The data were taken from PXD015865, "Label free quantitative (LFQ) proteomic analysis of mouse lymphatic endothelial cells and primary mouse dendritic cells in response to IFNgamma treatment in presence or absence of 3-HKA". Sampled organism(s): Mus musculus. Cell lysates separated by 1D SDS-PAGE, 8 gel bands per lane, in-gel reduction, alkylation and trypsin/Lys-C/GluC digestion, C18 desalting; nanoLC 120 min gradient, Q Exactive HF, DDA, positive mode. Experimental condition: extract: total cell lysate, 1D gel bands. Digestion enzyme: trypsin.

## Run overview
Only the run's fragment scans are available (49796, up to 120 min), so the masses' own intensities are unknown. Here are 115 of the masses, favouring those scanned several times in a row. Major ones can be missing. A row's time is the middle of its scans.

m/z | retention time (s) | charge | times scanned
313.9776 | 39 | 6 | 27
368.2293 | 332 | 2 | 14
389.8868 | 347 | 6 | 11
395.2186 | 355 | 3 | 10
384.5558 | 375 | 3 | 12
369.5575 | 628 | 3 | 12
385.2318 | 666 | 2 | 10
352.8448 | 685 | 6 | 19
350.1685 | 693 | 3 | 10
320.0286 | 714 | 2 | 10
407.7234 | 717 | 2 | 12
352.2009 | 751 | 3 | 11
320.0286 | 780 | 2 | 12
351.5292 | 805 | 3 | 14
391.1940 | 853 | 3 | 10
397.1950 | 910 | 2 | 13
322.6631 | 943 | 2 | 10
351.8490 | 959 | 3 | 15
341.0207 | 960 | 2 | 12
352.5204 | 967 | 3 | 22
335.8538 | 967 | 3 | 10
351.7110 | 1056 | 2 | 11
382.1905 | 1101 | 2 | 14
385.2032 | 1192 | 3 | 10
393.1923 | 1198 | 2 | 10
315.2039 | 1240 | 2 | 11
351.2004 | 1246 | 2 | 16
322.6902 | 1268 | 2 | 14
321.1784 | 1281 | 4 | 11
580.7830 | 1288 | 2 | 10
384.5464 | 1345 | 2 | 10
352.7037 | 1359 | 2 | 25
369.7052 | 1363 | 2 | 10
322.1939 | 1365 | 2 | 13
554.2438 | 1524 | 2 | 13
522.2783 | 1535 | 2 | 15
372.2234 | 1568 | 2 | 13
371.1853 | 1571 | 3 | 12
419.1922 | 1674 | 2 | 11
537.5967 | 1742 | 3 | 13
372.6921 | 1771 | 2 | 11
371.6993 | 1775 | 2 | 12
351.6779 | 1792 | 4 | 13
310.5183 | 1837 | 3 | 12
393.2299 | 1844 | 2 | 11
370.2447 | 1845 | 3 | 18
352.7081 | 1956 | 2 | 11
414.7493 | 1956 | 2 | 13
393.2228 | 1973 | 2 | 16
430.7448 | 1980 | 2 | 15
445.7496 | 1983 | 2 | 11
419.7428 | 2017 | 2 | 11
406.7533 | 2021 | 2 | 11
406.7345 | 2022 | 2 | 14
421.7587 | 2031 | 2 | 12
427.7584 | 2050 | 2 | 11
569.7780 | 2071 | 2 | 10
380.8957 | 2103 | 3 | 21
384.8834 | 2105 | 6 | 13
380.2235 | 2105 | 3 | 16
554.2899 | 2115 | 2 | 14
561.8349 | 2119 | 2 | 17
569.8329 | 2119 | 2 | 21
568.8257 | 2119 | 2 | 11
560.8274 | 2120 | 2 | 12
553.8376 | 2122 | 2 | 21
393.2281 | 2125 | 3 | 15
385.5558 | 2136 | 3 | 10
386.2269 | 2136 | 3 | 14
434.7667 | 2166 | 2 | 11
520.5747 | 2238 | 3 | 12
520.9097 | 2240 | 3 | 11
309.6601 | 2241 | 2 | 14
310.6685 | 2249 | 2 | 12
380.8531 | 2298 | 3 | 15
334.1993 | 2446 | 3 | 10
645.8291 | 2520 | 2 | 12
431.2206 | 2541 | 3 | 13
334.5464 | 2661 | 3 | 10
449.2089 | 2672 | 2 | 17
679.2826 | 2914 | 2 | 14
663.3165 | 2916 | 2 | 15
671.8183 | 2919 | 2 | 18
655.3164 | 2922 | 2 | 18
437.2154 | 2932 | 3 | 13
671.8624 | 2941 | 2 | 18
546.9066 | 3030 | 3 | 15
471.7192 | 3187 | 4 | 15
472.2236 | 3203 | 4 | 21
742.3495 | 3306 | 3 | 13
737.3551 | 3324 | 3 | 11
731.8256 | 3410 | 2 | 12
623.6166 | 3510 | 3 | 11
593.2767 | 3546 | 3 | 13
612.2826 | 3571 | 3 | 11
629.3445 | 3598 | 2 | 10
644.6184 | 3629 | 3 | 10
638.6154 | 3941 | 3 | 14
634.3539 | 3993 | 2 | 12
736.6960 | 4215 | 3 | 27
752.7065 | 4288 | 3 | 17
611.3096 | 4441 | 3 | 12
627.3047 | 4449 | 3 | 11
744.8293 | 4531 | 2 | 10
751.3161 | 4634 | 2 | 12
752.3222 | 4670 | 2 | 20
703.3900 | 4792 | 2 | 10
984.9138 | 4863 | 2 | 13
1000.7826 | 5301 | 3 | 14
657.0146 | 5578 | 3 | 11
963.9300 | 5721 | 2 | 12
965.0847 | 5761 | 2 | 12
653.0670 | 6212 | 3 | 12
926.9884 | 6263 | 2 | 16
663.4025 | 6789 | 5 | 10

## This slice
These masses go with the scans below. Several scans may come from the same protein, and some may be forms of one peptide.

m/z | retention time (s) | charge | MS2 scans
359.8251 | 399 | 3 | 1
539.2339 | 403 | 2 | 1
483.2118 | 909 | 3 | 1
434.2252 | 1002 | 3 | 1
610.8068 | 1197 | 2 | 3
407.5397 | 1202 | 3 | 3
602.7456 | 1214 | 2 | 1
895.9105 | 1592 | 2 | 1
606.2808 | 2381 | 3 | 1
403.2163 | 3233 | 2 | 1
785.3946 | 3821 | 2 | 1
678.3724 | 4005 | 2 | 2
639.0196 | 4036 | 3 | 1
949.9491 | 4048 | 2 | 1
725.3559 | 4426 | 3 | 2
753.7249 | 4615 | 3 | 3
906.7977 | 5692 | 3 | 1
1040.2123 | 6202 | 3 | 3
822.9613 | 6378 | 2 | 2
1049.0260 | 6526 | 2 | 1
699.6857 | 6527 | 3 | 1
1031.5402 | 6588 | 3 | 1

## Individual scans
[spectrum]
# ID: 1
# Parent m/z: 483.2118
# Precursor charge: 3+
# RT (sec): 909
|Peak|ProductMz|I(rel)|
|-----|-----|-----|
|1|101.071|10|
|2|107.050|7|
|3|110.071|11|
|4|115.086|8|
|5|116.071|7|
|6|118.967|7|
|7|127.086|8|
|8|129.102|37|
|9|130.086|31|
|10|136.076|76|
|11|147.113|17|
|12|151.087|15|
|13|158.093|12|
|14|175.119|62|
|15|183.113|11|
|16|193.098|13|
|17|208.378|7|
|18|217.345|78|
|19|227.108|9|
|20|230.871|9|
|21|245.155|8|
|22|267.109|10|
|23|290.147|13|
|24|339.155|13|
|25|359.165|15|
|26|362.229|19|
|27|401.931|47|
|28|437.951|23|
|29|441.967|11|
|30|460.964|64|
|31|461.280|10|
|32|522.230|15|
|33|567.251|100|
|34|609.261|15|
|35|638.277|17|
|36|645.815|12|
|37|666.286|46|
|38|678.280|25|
Candidate: SRDYSGSQGGYDR
ID confidence: firm, 99%
Fragment annotation:
Q immonium	101.071
Y immonium	136.076
y1-NH3	158.093
y1	175.119
y3^2	227.108
y2	290.147
y6-H2O^2	339.155
b3	359.165
b4	522.230
y5	567.251
b5	609.261
b6	666.286
y6-NH3	678.280

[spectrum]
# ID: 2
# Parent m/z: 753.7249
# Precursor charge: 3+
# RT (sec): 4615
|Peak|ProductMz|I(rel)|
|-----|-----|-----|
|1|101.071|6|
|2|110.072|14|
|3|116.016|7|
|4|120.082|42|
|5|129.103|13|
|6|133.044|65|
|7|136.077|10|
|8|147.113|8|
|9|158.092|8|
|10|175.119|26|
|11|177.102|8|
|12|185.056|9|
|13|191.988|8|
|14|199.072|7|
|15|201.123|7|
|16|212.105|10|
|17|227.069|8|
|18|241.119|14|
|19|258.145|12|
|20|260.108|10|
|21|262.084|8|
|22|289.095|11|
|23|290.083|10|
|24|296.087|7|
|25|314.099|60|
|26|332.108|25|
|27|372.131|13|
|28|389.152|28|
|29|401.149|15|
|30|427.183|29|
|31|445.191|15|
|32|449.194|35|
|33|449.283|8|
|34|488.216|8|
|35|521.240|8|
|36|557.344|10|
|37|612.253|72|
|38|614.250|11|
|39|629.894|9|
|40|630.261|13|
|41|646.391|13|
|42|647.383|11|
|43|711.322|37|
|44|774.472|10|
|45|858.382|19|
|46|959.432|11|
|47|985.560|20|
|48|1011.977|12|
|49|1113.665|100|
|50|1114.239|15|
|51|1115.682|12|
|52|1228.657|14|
Candidate: [Acetyl]-SDSLVVC[Carbamidomethyl]EVDPELKETLRK
ID confidence: good, 90%
Fragment annotation:
y1-H2O	129.103
C(cam) immonium	133.044
y1	147.113
b2-H2O	227.069
b3-H2O	314.099
b3	332.108
internal VC[Carbamidomethyl]E	389.152
b4-H2O	427.183
b4	445.191
internal VVC[Carbamidomethyl]E	488.216
y9^2	557.344
y5	646.391
y6	774.472
y9	1113.665

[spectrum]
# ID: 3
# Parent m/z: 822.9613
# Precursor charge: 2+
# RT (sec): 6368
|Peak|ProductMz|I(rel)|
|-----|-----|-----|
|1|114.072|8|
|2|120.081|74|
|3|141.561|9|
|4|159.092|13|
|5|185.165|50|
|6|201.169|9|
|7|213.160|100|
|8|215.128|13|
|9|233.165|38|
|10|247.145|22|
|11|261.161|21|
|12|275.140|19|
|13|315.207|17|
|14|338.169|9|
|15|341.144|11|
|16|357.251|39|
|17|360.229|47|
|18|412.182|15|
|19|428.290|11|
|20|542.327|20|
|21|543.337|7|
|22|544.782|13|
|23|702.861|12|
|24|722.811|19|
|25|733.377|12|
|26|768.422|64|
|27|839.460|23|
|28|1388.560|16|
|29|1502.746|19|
Candidate: LVFIFWAPENAPLK
ID confidence: firm, 99%
Fragment annotation:
F immonium	120.081
W immonium	159.092
a2	185.165
b2	213.160
internal FI-CO	233.165
internal VF	247.145
internal FI	261.161
internal PEN	341.144
y3	357.251
b3	360.229
internal APEN	412.182
y4	428.290
y5	542.327
y7	768.422
y8	839.460

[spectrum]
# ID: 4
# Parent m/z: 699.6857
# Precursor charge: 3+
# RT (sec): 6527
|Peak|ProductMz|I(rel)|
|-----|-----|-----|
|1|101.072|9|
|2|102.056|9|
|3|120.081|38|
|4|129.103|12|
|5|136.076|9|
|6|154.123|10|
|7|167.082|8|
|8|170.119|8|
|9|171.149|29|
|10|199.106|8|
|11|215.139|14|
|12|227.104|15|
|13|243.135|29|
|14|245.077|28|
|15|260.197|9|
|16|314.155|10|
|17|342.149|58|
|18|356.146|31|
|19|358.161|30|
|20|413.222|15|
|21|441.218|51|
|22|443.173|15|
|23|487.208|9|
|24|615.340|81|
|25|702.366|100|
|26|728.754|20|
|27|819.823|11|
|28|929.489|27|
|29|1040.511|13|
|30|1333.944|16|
Candidate: [Gln->pyro-Glu]-QMVVLEDELQNISPEELK
ID confidence: good, 90%
Fragment annotation:
Q immonium	101.072
E immonium	102.056
y1-H2O	129.103
internal PE-CO	199.106
internal LE-CO	215.139
internal PE	227.104
internal LE	243.135
internal ED	245.077
y2	260.197
a3	314.155
b3	342.149
internal PEE	356.146
internal LED	358.161
a4	413.222
b4	441.218
internal LEDE	487.208
y5	615.340
y6	702.366
y8	929.489
b9	1040.511

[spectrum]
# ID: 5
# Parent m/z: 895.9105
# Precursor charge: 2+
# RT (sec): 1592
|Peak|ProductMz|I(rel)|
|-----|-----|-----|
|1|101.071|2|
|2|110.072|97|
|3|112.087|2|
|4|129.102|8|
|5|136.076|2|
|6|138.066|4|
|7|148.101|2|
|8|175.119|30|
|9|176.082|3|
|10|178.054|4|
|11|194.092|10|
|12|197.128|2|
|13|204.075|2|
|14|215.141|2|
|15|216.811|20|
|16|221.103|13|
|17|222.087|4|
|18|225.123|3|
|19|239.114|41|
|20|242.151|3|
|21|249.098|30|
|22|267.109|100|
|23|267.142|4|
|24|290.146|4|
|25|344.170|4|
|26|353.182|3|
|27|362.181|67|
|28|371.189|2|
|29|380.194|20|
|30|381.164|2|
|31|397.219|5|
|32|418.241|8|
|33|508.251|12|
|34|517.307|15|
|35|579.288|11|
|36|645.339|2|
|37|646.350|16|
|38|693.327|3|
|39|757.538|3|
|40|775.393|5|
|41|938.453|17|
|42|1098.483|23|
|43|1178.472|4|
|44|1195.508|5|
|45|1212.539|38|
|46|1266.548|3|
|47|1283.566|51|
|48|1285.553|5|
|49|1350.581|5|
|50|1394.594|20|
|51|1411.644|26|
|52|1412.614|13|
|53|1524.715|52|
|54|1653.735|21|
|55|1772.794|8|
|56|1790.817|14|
Candidate: HELQANC[Carbamidomethyl]YEEVKDR
ID confidence: firm, 99%
Fragment annotation:
Q immonium	101.071
H immonium	110.072
R-NH3 immonium	112.087
Y immonium	136.076
y1	175.119
a2	239.114
internal LQ	242.151
b2-H2O	249.098
b2	267.109
y2	290.146
b3-H2O	362.181
b3	380.194
y3	418.241
b4	508.251
y4	517.307
b5	579.288
y5	646.350
b6	693.327
y6	775.393
y7	938.453
y8	1098.483
y9-NH3	1195.508
y9	1212.539
y10-NH3	1266.548
y10	1283.566
y11-NH3	1394.594
y11	1411.644
y12	1524.715
y13	1653.735
parent	1790.817

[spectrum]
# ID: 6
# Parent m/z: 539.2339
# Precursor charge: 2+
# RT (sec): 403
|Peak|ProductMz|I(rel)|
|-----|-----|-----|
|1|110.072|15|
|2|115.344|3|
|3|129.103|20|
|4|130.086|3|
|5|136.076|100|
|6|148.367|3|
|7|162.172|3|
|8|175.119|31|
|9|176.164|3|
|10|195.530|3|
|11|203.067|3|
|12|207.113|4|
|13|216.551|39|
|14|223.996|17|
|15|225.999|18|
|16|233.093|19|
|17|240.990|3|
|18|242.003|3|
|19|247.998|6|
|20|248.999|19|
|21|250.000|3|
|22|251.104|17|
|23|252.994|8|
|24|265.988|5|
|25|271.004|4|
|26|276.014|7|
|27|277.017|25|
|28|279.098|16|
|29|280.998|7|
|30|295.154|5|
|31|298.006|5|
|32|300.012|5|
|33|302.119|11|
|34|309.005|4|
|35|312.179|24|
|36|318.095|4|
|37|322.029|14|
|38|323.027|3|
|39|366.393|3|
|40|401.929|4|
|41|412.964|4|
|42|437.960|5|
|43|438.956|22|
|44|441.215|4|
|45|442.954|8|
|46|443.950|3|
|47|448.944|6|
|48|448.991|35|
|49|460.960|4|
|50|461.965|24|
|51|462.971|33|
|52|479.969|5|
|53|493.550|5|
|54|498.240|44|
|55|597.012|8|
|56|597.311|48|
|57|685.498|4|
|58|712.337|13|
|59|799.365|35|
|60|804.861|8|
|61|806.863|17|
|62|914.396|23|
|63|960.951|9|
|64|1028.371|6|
Candidate: YDSDVGEHR
ID confidence: firm, 99%
Fragment annotation:
H immonium	110.072
Y immonium	136.076
y1	175.119
internal DS	203.067
a2	251.104
b2	279.098
y2-NH3	295.154
y2	312.179
internal DSD	318.095
y3	441.215
y4	498.240
y5	597.311
y6	712.337
y7	799.365
y8	914.396

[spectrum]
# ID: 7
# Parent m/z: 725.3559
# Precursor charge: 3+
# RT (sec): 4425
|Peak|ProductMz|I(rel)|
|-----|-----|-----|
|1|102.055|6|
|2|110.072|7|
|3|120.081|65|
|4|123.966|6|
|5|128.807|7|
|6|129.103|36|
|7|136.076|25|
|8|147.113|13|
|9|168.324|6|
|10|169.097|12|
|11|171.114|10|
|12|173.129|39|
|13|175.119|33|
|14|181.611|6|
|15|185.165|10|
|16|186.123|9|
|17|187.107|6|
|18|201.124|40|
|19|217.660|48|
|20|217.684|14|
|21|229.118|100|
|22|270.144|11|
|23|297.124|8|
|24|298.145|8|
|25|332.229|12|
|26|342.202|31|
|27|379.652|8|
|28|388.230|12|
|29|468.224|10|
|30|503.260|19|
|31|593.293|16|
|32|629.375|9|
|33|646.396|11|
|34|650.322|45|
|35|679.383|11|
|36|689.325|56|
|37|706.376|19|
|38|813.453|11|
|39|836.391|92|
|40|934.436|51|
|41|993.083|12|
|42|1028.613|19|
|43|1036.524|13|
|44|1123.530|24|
Candidate: RATSSFSQSVSSLFGEDNVR
ID confidence: good, 90%
Fragment annotation:
E immonium	102.055
F immonium	120.081
internal SV-H2O	169.097
internal SL-CO	173.129
y1	175.119
internal SV	187.107
internal SL	201.124
y3	388.230
b9-NH3^2	468.224
b5	503.260
b6	650.322
y6	689.325
y7	836.391
b9-H2O	934.436
y9	1036.524
y10	1123.530

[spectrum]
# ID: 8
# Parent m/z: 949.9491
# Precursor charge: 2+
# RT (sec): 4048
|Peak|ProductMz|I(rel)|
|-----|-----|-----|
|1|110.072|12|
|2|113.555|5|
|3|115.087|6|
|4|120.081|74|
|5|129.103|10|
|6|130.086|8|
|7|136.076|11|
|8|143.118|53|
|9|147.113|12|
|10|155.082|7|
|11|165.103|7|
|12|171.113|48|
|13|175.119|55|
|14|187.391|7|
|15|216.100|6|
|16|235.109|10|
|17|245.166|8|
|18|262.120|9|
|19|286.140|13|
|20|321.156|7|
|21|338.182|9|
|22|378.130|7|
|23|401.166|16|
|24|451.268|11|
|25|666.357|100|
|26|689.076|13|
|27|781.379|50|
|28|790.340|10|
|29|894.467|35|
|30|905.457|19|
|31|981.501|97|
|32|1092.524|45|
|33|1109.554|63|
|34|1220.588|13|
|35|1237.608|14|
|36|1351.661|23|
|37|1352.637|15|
Candidate: AVDDFNQQSLDTNLYR
ID confidence: firm, 99%
Fragment annotation:
F immonium	120.081
Y immonium	136.076
a2	143.118
b2	171.113
y1	175.119
internal QS	216.100
internal FN	262.120
b3	286.140
y2-NH3	321.156
y2	338.182
internal DDF	378.130
b4	401.166
y3	451.268
y5	666.357
y6	781.379
b7	790.340
y7	894.467
y8	981.501
y9-NH3	1092.524
y9	1109.554
y10-NH3	1220.588
y10	1237.608
y11	1351.661

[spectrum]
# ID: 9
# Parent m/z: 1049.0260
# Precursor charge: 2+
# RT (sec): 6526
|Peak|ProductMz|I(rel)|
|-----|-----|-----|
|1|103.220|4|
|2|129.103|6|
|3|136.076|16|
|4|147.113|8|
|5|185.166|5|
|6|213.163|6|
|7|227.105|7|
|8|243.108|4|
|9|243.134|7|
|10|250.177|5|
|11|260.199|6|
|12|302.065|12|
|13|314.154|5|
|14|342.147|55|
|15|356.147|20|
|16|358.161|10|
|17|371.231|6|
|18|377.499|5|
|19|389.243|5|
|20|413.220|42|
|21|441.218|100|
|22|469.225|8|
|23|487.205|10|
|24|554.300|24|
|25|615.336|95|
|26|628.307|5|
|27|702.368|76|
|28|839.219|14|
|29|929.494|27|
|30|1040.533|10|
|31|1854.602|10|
Same neutral mass as scan 4, in a different charge state and at about the same time. The peaks in common include that scan's b3, b4, y2, y5, y6 and y8.
Candidate: [Gln->pyro-Glu]-QMVVLEDELQNISPEELK
ID confidence: firm, 99%
Fragment annotation:
y1-H2O	129.103
y1	147.113
internal PE	227.105
internal QN	243.108
internal LE	243.134
y2	260.199
a3	314.154
b3	342.147
internal PEE	356.147
internal LED	358.161
y3-H2O	371.231
y3	389.243
a4	413.220
b4	441.218
internal LEDE	487.205
b5	554.300
y5	615.336
y6	702.368
y8	929.494
y9-NH3	1040.533

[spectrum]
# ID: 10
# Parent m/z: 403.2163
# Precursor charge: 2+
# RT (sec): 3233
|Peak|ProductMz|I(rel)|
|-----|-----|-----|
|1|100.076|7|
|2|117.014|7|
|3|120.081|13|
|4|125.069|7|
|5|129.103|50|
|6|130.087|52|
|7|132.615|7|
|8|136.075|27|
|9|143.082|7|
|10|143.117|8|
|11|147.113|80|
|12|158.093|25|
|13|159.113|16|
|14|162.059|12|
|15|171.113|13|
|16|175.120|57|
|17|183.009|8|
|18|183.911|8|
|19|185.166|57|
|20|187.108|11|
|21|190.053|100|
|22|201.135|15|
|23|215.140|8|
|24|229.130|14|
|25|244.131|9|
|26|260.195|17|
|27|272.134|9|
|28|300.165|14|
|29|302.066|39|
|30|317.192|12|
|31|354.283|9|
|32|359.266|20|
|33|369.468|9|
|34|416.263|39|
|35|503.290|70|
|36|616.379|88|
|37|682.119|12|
Candidate: [Acetyl]-M[Oxidation]LSVAAR
ID confidence: firm, 99%
Fragment annotation:
internal AA	143.082
internal VA-CO	143.117
y1-NH3	158.093
internal SV-CO	159.113
a1	162.059
internal VA	171.113
y1	175.120
internal SV	187.108
b1	190.053
y2-NH3	229.130
y3-NH3	300.165
y3	317.192
y4	416.263
y5	503.290
y6	616.379

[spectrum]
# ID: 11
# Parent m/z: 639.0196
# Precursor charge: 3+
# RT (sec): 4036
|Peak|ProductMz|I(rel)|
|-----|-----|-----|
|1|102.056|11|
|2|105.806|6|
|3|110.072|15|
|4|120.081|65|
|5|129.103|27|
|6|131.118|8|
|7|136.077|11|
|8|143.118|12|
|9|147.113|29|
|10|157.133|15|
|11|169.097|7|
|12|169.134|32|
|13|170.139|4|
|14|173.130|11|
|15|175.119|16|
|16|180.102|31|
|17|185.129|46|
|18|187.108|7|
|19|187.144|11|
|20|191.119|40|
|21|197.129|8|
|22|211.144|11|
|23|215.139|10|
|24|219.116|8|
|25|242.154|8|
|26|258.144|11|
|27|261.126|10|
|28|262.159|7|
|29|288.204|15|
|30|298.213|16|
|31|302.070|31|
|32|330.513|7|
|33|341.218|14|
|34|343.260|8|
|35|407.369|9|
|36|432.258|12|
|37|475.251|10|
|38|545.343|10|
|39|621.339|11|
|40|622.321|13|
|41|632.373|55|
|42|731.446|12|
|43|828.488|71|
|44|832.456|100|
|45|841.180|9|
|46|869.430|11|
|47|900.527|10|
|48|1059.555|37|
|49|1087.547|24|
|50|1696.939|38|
Candidate: AFSARPLTGGEPVSLGSLR
ID confidence: good, 90%
Fragment annotation:
E immonium	102.056
F immonium	120.081
y1	175.119
a2	191.119
b2	219.116
b5-H2O^2	258.144
y2	288.204
y4	432.258
y5	545.343
y6	632.373
y7	731.446
y8	828.488
a11	1059.555
b11	1087.547
y17	1696.939

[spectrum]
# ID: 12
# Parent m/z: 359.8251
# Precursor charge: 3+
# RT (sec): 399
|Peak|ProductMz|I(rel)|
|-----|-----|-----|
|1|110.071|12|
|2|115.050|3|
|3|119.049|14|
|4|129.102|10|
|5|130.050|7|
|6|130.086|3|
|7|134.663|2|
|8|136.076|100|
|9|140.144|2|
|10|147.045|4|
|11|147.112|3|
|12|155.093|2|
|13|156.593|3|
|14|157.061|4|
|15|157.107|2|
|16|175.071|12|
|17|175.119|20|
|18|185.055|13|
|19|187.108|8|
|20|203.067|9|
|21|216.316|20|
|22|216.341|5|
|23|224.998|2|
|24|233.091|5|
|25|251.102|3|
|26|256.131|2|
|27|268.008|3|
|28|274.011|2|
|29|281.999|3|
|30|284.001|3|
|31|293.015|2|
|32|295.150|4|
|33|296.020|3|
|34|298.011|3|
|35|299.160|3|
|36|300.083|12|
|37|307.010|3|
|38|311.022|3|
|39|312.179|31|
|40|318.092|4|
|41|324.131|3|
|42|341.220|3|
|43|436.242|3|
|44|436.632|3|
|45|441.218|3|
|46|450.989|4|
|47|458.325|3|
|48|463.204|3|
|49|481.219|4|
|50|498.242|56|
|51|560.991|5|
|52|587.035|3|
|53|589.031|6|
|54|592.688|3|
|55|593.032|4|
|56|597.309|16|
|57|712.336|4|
The same neutral mass as scan 6, at another charge and at about the same time. Recurring here: that scan's y1, y2, y3, y4, y5 and y6.
Candidate: YDSDVGEHR
ID confidence: firm, 99%
Fragment annotation:
H immonium	110.071
Y immonium	136.076
y2^2	156.593
y1-H2O	157.107
internal DS-CO	175.071
y1	175.119
internal DS-H2O	185.055
internal DS	203.067
a2	251.102
y2-NH3	295.150
y5^2	299.160
internal DSD-H2O	300.083
y2	312.179
internal DSD	318.092
internal GEH	324.131
y3	441.218
y4-NH3	481.219
y4	498.242
y5	597.309
y6	712.336

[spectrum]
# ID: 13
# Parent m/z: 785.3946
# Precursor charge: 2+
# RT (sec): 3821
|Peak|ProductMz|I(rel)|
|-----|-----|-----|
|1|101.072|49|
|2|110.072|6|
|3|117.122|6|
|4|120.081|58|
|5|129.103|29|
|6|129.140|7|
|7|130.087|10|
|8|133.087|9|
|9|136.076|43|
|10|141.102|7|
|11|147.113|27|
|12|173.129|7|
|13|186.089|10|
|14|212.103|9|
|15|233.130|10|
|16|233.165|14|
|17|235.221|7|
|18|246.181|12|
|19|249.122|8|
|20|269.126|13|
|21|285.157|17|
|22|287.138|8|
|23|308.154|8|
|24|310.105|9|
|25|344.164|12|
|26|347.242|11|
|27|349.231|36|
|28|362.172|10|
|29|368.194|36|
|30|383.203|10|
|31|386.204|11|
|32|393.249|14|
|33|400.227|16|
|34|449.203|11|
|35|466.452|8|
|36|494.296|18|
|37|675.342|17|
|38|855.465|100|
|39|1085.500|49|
Candidate: VGQTVDDPYTTFVK
ID confidence: firm, 99%
Fragment annotation:
Q immonium	101.072
F immonium	120.081
a2	129.103
y1-NH3	130.087
Y immonium	136.076
y1	147.113
internal GQ	186.089
y2	246.181
internal TF	249.122
b3	285.157
internal PYT	362.172
b4-H2O	368.194
b4	386.204
y3	393.249
y4	494.296
y7	855.465
y9	1085.500

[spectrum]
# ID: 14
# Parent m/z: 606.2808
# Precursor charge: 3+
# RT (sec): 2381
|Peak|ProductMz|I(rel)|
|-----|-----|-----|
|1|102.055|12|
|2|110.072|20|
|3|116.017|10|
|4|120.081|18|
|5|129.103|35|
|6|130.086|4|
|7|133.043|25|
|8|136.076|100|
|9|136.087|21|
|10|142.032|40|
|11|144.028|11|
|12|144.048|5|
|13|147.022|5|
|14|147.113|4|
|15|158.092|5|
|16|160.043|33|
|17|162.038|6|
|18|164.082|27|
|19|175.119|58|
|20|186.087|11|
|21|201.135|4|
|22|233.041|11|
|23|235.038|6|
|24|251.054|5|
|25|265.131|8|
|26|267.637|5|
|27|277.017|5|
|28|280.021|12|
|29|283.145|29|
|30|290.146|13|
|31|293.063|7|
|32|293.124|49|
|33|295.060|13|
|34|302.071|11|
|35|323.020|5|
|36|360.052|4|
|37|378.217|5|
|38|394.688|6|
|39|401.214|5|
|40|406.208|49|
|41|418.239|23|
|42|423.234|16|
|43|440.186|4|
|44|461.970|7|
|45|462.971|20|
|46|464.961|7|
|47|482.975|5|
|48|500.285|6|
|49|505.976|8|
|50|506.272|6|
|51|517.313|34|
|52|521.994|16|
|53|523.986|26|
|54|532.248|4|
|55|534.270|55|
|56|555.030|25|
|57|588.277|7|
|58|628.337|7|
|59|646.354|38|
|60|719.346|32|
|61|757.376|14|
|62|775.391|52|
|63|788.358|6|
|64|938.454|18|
Against scan 5, the neutral mass is about 26.01 Da heavier. The peaks in common include scan 5's y1, y2, y3, y4, y5, y6 and y7. Shifted by that mass: scan 5's b2 to 293.124, b3 to 406.208, b4 to 534.270, b6 to 719.346.
Candidate: [Delta:H(2)C(2)]-HELQANC[Carbamidomethyl]YEEVKDR
ID confidence: good, 90%
Fragment annotation:
E immonium	102.055
H immonium	110.072
C(cam) immonium	133.043
Y immonium	136.076
a1	136.087
y1-NH3	158.092
b1	164.082
y1	175.119
internal AN	186.087
a2	265.131
b4^2	267.637
y2	290.146
b2	293.124
a3	378.217
y3-NH3	401.214
b3	406.208
y3	418.239
b7^2	440.186
y4-NH3	500.285
a4	506.272
y4	517.313
b4	534.270
b5-NH3	588.277
y5-H2O	628.337
y5	646.354
b6	719.346
y6-H2O	757.376
y6	775.391
y7	938.454

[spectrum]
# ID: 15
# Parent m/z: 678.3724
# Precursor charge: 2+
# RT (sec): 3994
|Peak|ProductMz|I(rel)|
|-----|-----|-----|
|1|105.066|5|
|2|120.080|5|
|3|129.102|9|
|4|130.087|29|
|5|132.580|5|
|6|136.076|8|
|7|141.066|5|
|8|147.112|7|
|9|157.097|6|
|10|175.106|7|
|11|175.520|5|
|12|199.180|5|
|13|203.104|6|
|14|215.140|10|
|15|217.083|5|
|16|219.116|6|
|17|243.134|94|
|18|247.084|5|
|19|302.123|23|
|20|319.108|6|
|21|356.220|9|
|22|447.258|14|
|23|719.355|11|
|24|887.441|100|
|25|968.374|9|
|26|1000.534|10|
Candidate: LEIIPASLSC[Carbamidomethyl]PR
ID confidence: good, 90%
Fragment annotation:
a2	215.140
b2	243.134
b3	356.220
y6	719.355
y8	887.441
y9	1000.534

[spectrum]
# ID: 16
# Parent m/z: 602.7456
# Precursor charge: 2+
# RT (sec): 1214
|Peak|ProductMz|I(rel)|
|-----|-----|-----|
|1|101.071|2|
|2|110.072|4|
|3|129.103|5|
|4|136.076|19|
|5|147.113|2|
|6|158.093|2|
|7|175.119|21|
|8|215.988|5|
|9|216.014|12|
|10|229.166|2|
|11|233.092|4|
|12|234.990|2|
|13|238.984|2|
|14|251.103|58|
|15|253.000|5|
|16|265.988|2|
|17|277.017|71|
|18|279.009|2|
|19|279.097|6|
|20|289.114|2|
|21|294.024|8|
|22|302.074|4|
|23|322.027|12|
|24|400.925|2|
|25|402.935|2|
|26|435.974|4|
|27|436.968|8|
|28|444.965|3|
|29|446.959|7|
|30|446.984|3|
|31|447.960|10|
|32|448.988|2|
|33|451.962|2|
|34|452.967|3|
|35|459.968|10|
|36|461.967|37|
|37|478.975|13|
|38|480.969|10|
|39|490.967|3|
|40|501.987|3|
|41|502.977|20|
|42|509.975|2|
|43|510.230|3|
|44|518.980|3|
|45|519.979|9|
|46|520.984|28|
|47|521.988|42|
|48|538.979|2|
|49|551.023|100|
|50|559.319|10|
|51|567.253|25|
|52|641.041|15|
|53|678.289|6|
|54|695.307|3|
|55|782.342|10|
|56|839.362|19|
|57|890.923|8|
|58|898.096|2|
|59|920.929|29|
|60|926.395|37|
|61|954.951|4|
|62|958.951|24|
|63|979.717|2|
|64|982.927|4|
Compared with scan 1, this peptide measures about 243.14 Da lighter. The peaks in common include scan 1's y1 and y5. Moved by the same mass: that scan's b4 to 279.097 (b2 here).
Candidate: DYSGSQGGYDR
ID confidence: firm, 99%
Fragment annotation:
Q immonium	101.071
Y immonium	136.076
y1-NH3	158.093
y1	175.119
a2	251.103
b2	279.097
y4	510.230
y5	567.253
y6-NH3	678.289
y6	695.307
y7	782.342
y8	839.362
y9	926.395

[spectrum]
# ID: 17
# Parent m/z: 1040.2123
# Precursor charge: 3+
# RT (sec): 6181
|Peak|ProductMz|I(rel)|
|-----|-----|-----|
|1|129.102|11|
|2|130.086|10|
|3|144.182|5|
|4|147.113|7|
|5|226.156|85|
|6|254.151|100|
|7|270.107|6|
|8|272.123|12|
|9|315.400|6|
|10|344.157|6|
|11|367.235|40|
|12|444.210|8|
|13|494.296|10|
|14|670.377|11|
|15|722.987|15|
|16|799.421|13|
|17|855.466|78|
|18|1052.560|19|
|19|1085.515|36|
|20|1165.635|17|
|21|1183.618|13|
Candidate: [Delta:H(2)C(2)]-NIILEEGKEILVGDVGQTVDDPYTTFVK
ID confidence: tentative, 40%
Fragment annotation:
y1-H2O	129.102
y1-NH3	130.086
y1	147.113
a2	226.156
b2	254.151
internal VGD	272.123
b3	367.235
internal EEGK	444.210
y4	494.296
y7	855.466
b9	1052.560
y9	1085.515
b10	1165.635

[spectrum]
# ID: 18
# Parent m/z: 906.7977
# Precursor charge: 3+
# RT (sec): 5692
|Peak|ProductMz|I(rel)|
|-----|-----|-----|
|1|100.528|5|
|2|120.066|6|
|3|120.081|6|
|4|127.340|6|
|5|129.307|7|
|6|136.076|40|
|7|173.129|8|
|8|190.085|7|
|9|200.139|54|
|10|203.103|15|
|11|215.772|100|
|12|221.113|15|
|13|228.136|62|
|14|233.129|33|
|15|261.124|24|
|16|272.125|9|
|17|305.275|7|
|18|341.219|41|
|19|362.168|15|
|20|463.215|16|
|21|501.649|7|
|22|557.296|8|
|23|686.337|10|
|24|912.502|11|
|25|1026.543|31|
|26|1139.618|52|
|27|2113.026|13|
Candidate: NIILEEGKEILVGDVGQTVDDPYTT
ID confidence: good, 90%
Fragment annotation:
y1	120.066
Y immonium	136.076
a2	200.139
y2-H2O	203.103
y2	221.113
b2	228.136
internal PY-CO	233.129
internal PY	261.124
internal VGD	272.125
b3	341.219
internal PYT	362.168
y4-H2O	463.215
b9	1026.543
b10	1139.618

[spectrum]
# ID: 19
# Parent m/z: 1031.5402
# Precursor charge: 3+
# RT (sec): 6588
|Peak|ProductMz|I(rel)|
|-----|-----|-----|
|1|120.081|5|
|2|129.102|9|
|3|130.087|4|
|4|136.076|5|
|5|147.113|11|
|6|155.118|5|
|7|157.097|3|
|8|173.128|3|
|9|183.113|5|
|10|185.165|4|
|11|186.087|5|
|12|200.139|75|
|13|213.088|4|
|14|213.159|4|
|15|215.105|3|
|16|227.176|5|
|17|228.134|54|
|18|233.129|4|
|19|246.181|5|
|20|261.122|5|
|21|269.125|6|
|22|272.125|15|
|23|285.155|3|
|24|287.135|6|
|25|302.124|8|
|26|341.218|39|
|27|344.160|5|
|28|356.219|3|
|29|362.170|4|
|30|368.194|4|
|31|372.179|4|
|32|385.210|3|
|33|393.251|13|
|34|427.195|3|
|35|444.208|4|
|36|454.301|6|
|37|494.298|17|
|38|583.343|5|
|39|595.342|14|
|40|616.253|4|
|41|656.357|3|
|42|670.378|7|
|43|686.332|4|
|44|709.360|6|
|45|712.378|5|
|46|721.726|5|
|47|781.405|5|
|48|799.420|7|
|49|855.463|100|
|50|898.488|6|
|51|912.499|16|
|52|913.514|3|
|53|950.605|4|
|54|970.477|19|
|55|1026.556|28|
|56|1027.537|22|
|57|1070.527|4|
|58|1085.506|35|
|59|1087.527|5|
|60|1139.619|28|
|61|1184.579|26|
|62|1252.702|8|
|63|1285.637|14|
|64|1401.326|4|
Relative to scan 18, this peptide measures about 374.23 Da heavier. Shared peaks include that scan's b2, b3, b9 and b10. Shifted by that mass: that scan's y1 to 494.298 (y4 here), y2 to 595.342 (y5 here).
Candidate: NIILEEGKEILVGDVGQTVDDPYTTFVK
ID confidence: firm, 99%
Fragment annotation:
F immonium	120.081
y1-H2O	129.102
y1-NH3	130.087
Y immonium	136.076
y1	147.113
internal VG	157.097
internal LV-CO	185.165
internal GQ	186.087
a2	200.139
internal DP	213.088
internal LV	213.159
internal II	227.176
b2	228.134
internal PY-CO	233.129
y2	246.181
internal PY	261.122
internal GQT-H2O	269.125
internal VGD	272.125
internal VGQ	285.155
internal GQT	287.135
b3	341.218
internal PYT-H2O	344.160
internal ILE	356.219
internal PYT	362.170
internal LVGD	385.210
y3	393.251
internal EEGK	444.208
b4	454.301
y4	494.298
b5	583.343
y5	595.342
b6	712.378
y7	855.463
y8	970.477
b9	1026.556
y9	1085.506
b10	1139.619
y10	1184.579
b11	1252.702
y11	1285.637

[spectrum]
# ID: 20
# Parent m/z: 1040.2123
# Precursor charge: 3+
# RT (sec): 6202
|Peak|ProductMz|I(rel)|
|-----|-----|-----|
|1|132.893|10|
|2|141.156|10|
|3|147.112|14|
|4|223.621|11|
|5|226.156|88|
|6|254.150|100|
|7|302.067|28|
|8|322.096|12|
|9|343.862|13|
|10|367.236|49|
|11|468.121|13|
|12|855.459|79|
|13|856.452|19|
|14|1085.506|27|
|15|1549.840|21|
Candidate: [Delta:H(2)C(2)]-NIILEEGKEILVGDVGQTVDDPYTTFVK
ID confidence: tentative, 40%
Fragment annotation:
y1	147.112
a2	226.156
b2	254.150
b3	367.236
y7	855.459
y9	1085.506
b14	1549.840

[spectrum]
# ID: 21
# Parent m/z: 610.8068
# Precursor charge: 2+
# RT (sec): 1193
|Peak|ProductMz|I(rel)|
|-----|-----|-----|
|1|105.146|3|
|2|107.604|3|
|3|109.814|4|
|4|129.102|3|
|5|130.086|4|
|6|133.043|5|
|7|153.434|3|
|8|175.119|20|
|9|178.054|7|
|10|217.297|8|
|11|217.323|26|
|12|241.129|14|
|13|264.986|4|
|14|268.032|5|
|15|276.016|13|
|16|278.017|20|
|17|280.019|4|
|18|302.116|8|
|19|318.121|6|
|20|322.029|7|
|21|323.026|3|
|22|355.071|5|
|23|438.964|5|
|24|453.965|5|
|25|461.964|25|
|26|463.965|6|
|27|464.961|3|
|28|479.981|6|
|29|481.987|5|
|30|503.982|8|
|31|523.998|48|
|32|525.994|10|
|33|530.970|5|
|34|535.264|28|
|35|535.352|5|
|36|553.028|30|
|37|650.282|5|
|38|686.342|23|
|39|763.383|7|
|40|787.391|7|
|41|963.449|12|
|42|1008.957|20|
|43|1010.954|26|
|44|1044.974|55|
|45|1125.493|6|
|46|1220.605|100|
Candidate: TRAELDTVC[Carbamidomethyl]R
ID confidence: firm, 99%
Fragment annotation:
C(cam) immonium	133.043
y1	175.119
b2-NH3	241.129
y2-NH3	318.121
y4	535.264
y5	650.282
b6	686.342
y6	763.383
b7	787.391
y8	963.449
parent	1220.605

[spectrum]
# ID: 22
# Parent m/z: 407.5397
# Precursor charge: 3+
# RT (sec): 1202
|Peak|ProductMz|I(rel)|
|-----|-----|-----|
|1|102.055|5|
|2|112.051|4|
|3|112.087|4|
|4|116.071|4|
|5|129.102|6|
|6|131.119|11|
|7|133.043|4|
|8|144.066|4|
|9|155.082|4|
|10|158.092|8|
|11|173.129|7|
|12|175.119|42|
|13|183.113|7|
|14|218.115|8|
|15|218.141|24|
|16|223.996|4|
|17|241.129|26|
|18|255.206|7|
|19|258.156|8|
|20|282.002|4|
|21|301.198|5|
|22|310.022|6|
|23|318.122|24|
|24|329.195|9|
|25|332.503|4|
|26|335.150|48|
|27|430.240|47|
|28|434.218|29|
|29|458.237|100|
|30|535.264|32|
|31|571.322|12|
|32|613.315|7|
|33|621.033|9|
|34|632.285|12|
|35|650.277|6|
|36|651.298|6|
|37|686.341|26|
Same neutral mass as scan 21, at another charge and at about the same time. Recurring here: scan 21's b6, y1 and y4.
Candidate: TRAELDTVC[Carbamidomethyl]R
ID confidence: firm, 99%
Fragment annotation:
E immonium	102.055
R-NH3 immonium	112.087
C(cam) immonium	133.043
y1-NH3	158.092
y1	175.119
b2-NH3	241.129
b2	258.156
a3	301.198
y2-NH3	318.122
b3	329.195
y2	335.150
a4	430.240
y3	434.218
b4	458.237
y4	535.264
b5	571.322
y5-H2O	632.285
b6	686.341

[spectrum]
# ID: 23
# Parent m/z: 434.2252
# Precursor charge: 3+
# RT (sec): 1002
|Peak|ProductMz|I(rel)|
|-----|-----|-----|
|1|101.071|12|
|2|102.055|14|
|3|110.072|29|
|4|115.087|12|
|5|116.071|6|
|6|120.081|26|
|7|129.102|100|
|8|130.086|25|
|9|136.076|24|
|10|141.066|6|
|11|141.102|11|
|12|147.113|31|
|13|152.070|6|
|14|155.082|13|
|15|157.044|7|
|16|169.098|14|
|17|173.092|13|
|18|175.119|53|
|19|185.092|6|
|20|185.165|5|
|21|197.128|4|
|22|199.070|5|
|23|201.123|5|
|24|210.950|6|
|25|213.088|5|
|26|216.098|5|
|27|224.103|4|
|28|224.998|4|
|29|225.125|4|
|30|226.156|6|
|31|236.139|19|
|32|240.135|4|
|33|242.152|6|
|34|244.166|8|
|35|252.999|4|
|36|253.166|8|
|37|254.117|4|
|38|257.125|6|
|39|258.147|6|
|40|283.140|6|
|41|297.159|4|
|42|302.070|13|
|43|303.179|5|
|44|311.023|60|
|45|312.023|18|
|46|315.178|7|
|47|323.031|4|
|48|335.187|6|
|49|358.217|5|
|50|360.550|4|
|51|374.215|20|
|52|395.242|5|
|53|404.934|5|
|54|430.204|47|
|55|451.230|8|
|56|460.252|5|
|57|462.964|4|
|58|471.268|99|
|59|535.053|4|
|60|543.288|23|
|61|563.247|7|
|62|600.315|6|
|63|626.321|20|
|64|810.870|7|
Candidate: TRGDLTADPAQR
ID confidence: firm, 99%
Fragment annotation:
Q immonium	101.071
y1	175.119
y4^2	236.139
y2	303.179
b3	315.178
y3	374.215
b4	430.204
y4	471.268
b5	543.288
y11^2	600.315
b6-H2O	626.321

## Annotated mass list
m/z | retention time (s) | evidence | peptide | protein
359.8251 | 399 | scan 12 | YDSDVGEHR | H2-Ab1
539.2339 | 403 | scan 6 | YDSDVGEHR | H2-Ab1
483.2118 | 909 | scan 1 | SRDYSGSQGGYDR | Rbm3
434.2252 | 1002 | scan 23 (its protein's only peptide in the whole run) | TRGDLTADPAQR | Camlg (rests on one peptide)
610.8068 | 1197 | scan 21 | TRAELDTVC[Carbamidomethyl]R | H2-Ab1 (or a close relative)
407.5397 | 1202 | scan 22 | TRAELDTVC[Carbamidomethyl]R | H2-Ab1 (or a close relative)
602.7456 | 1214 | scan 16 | DYSGSQGGYDR | Rbm3
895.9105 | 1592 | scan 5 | HELQANC[Carbamidomethyl]YEEVKDR | Cfl1
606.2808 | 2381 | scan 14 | [Delta:H(2)C(2)]-HELQANC[Carbamidomethyl]YEEVKDR | Cfl1
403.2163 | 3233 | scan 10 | [Acetyl]-M[Oxidation]LSVAAR | Uqcrfs1
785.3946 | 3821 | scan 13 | VGQTVDDPYTTFVK | Cfl1
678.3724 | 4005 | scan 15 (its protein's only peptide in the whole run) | LEIIPASLSC[Carbamidomethyl]PR | Cxcl10 (rests on one peptide)
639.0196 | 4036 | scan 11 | AFSARPLTGGEPVSLGSLR | Gpx1
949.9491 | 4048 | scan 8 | AVDDFNQQSLDTNLYR | Camp
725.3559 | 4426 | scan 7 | RATSSFSQSVSSLFGEDNVR | Bri3bp
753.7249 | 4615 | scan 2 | [Acetyl]-SDSLVVC[Carbamidomethyl]EVDPELKETLRK | Gmfg
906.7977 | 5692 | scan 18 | NIILEEGKEILVGDVGQTVDDPYTT | Cfl1
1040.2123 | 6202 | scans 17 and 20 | [Delta:H(2)C(2)]-NIILEEGKEILVGDVGQTVDDPYTTFVK (only a guess) | Cfl1, if the peptide is right
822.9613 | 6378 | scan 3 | LVFIFWAPENAPLK | Cfl1
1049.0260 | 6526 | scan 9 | [Gln->pyro-Glu]-QMVVLEDELQNISPEELK | Gmfg
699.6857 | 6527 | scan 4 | [Gln->pyro-Glu]-QMVVLEDELQNISPEELK | Gmfg
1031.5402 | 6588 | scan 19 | NIILEEGKEILVGDVGQTVDDPYTTFVK | Cfl1

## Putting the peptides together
- Scans 1 and 16: 2 peptides of RNA-binding protein 3 (Rbm3, O89086). These scans cover residues 129-141 of its 153 residues.
- Scans 2, 4 and 9: 2 peptides of Glia maturation factor gamma (Gmfg, Q9ERL7). These scans cover residues 2-20 and 41-58 of its 142 residues.
- Scans 3, 5, 13, 14, 18 and 19: 5 peptides of Cofilin-1 (Cfl1, P18760). These scans cover residues 46-73, 99-112 and 133-146 of its 166 residues. Scans 17 and 20 may belong here too.
- Scans 6, 12, 21 and 22: 2 peptides of H-2 class II histocompatibility antigen, A beta chain (H2-Ab1, P14483). These scans cover residues 67-75 and 98-107 of its 265 residues. 1 of the peptides could also come from a close relative.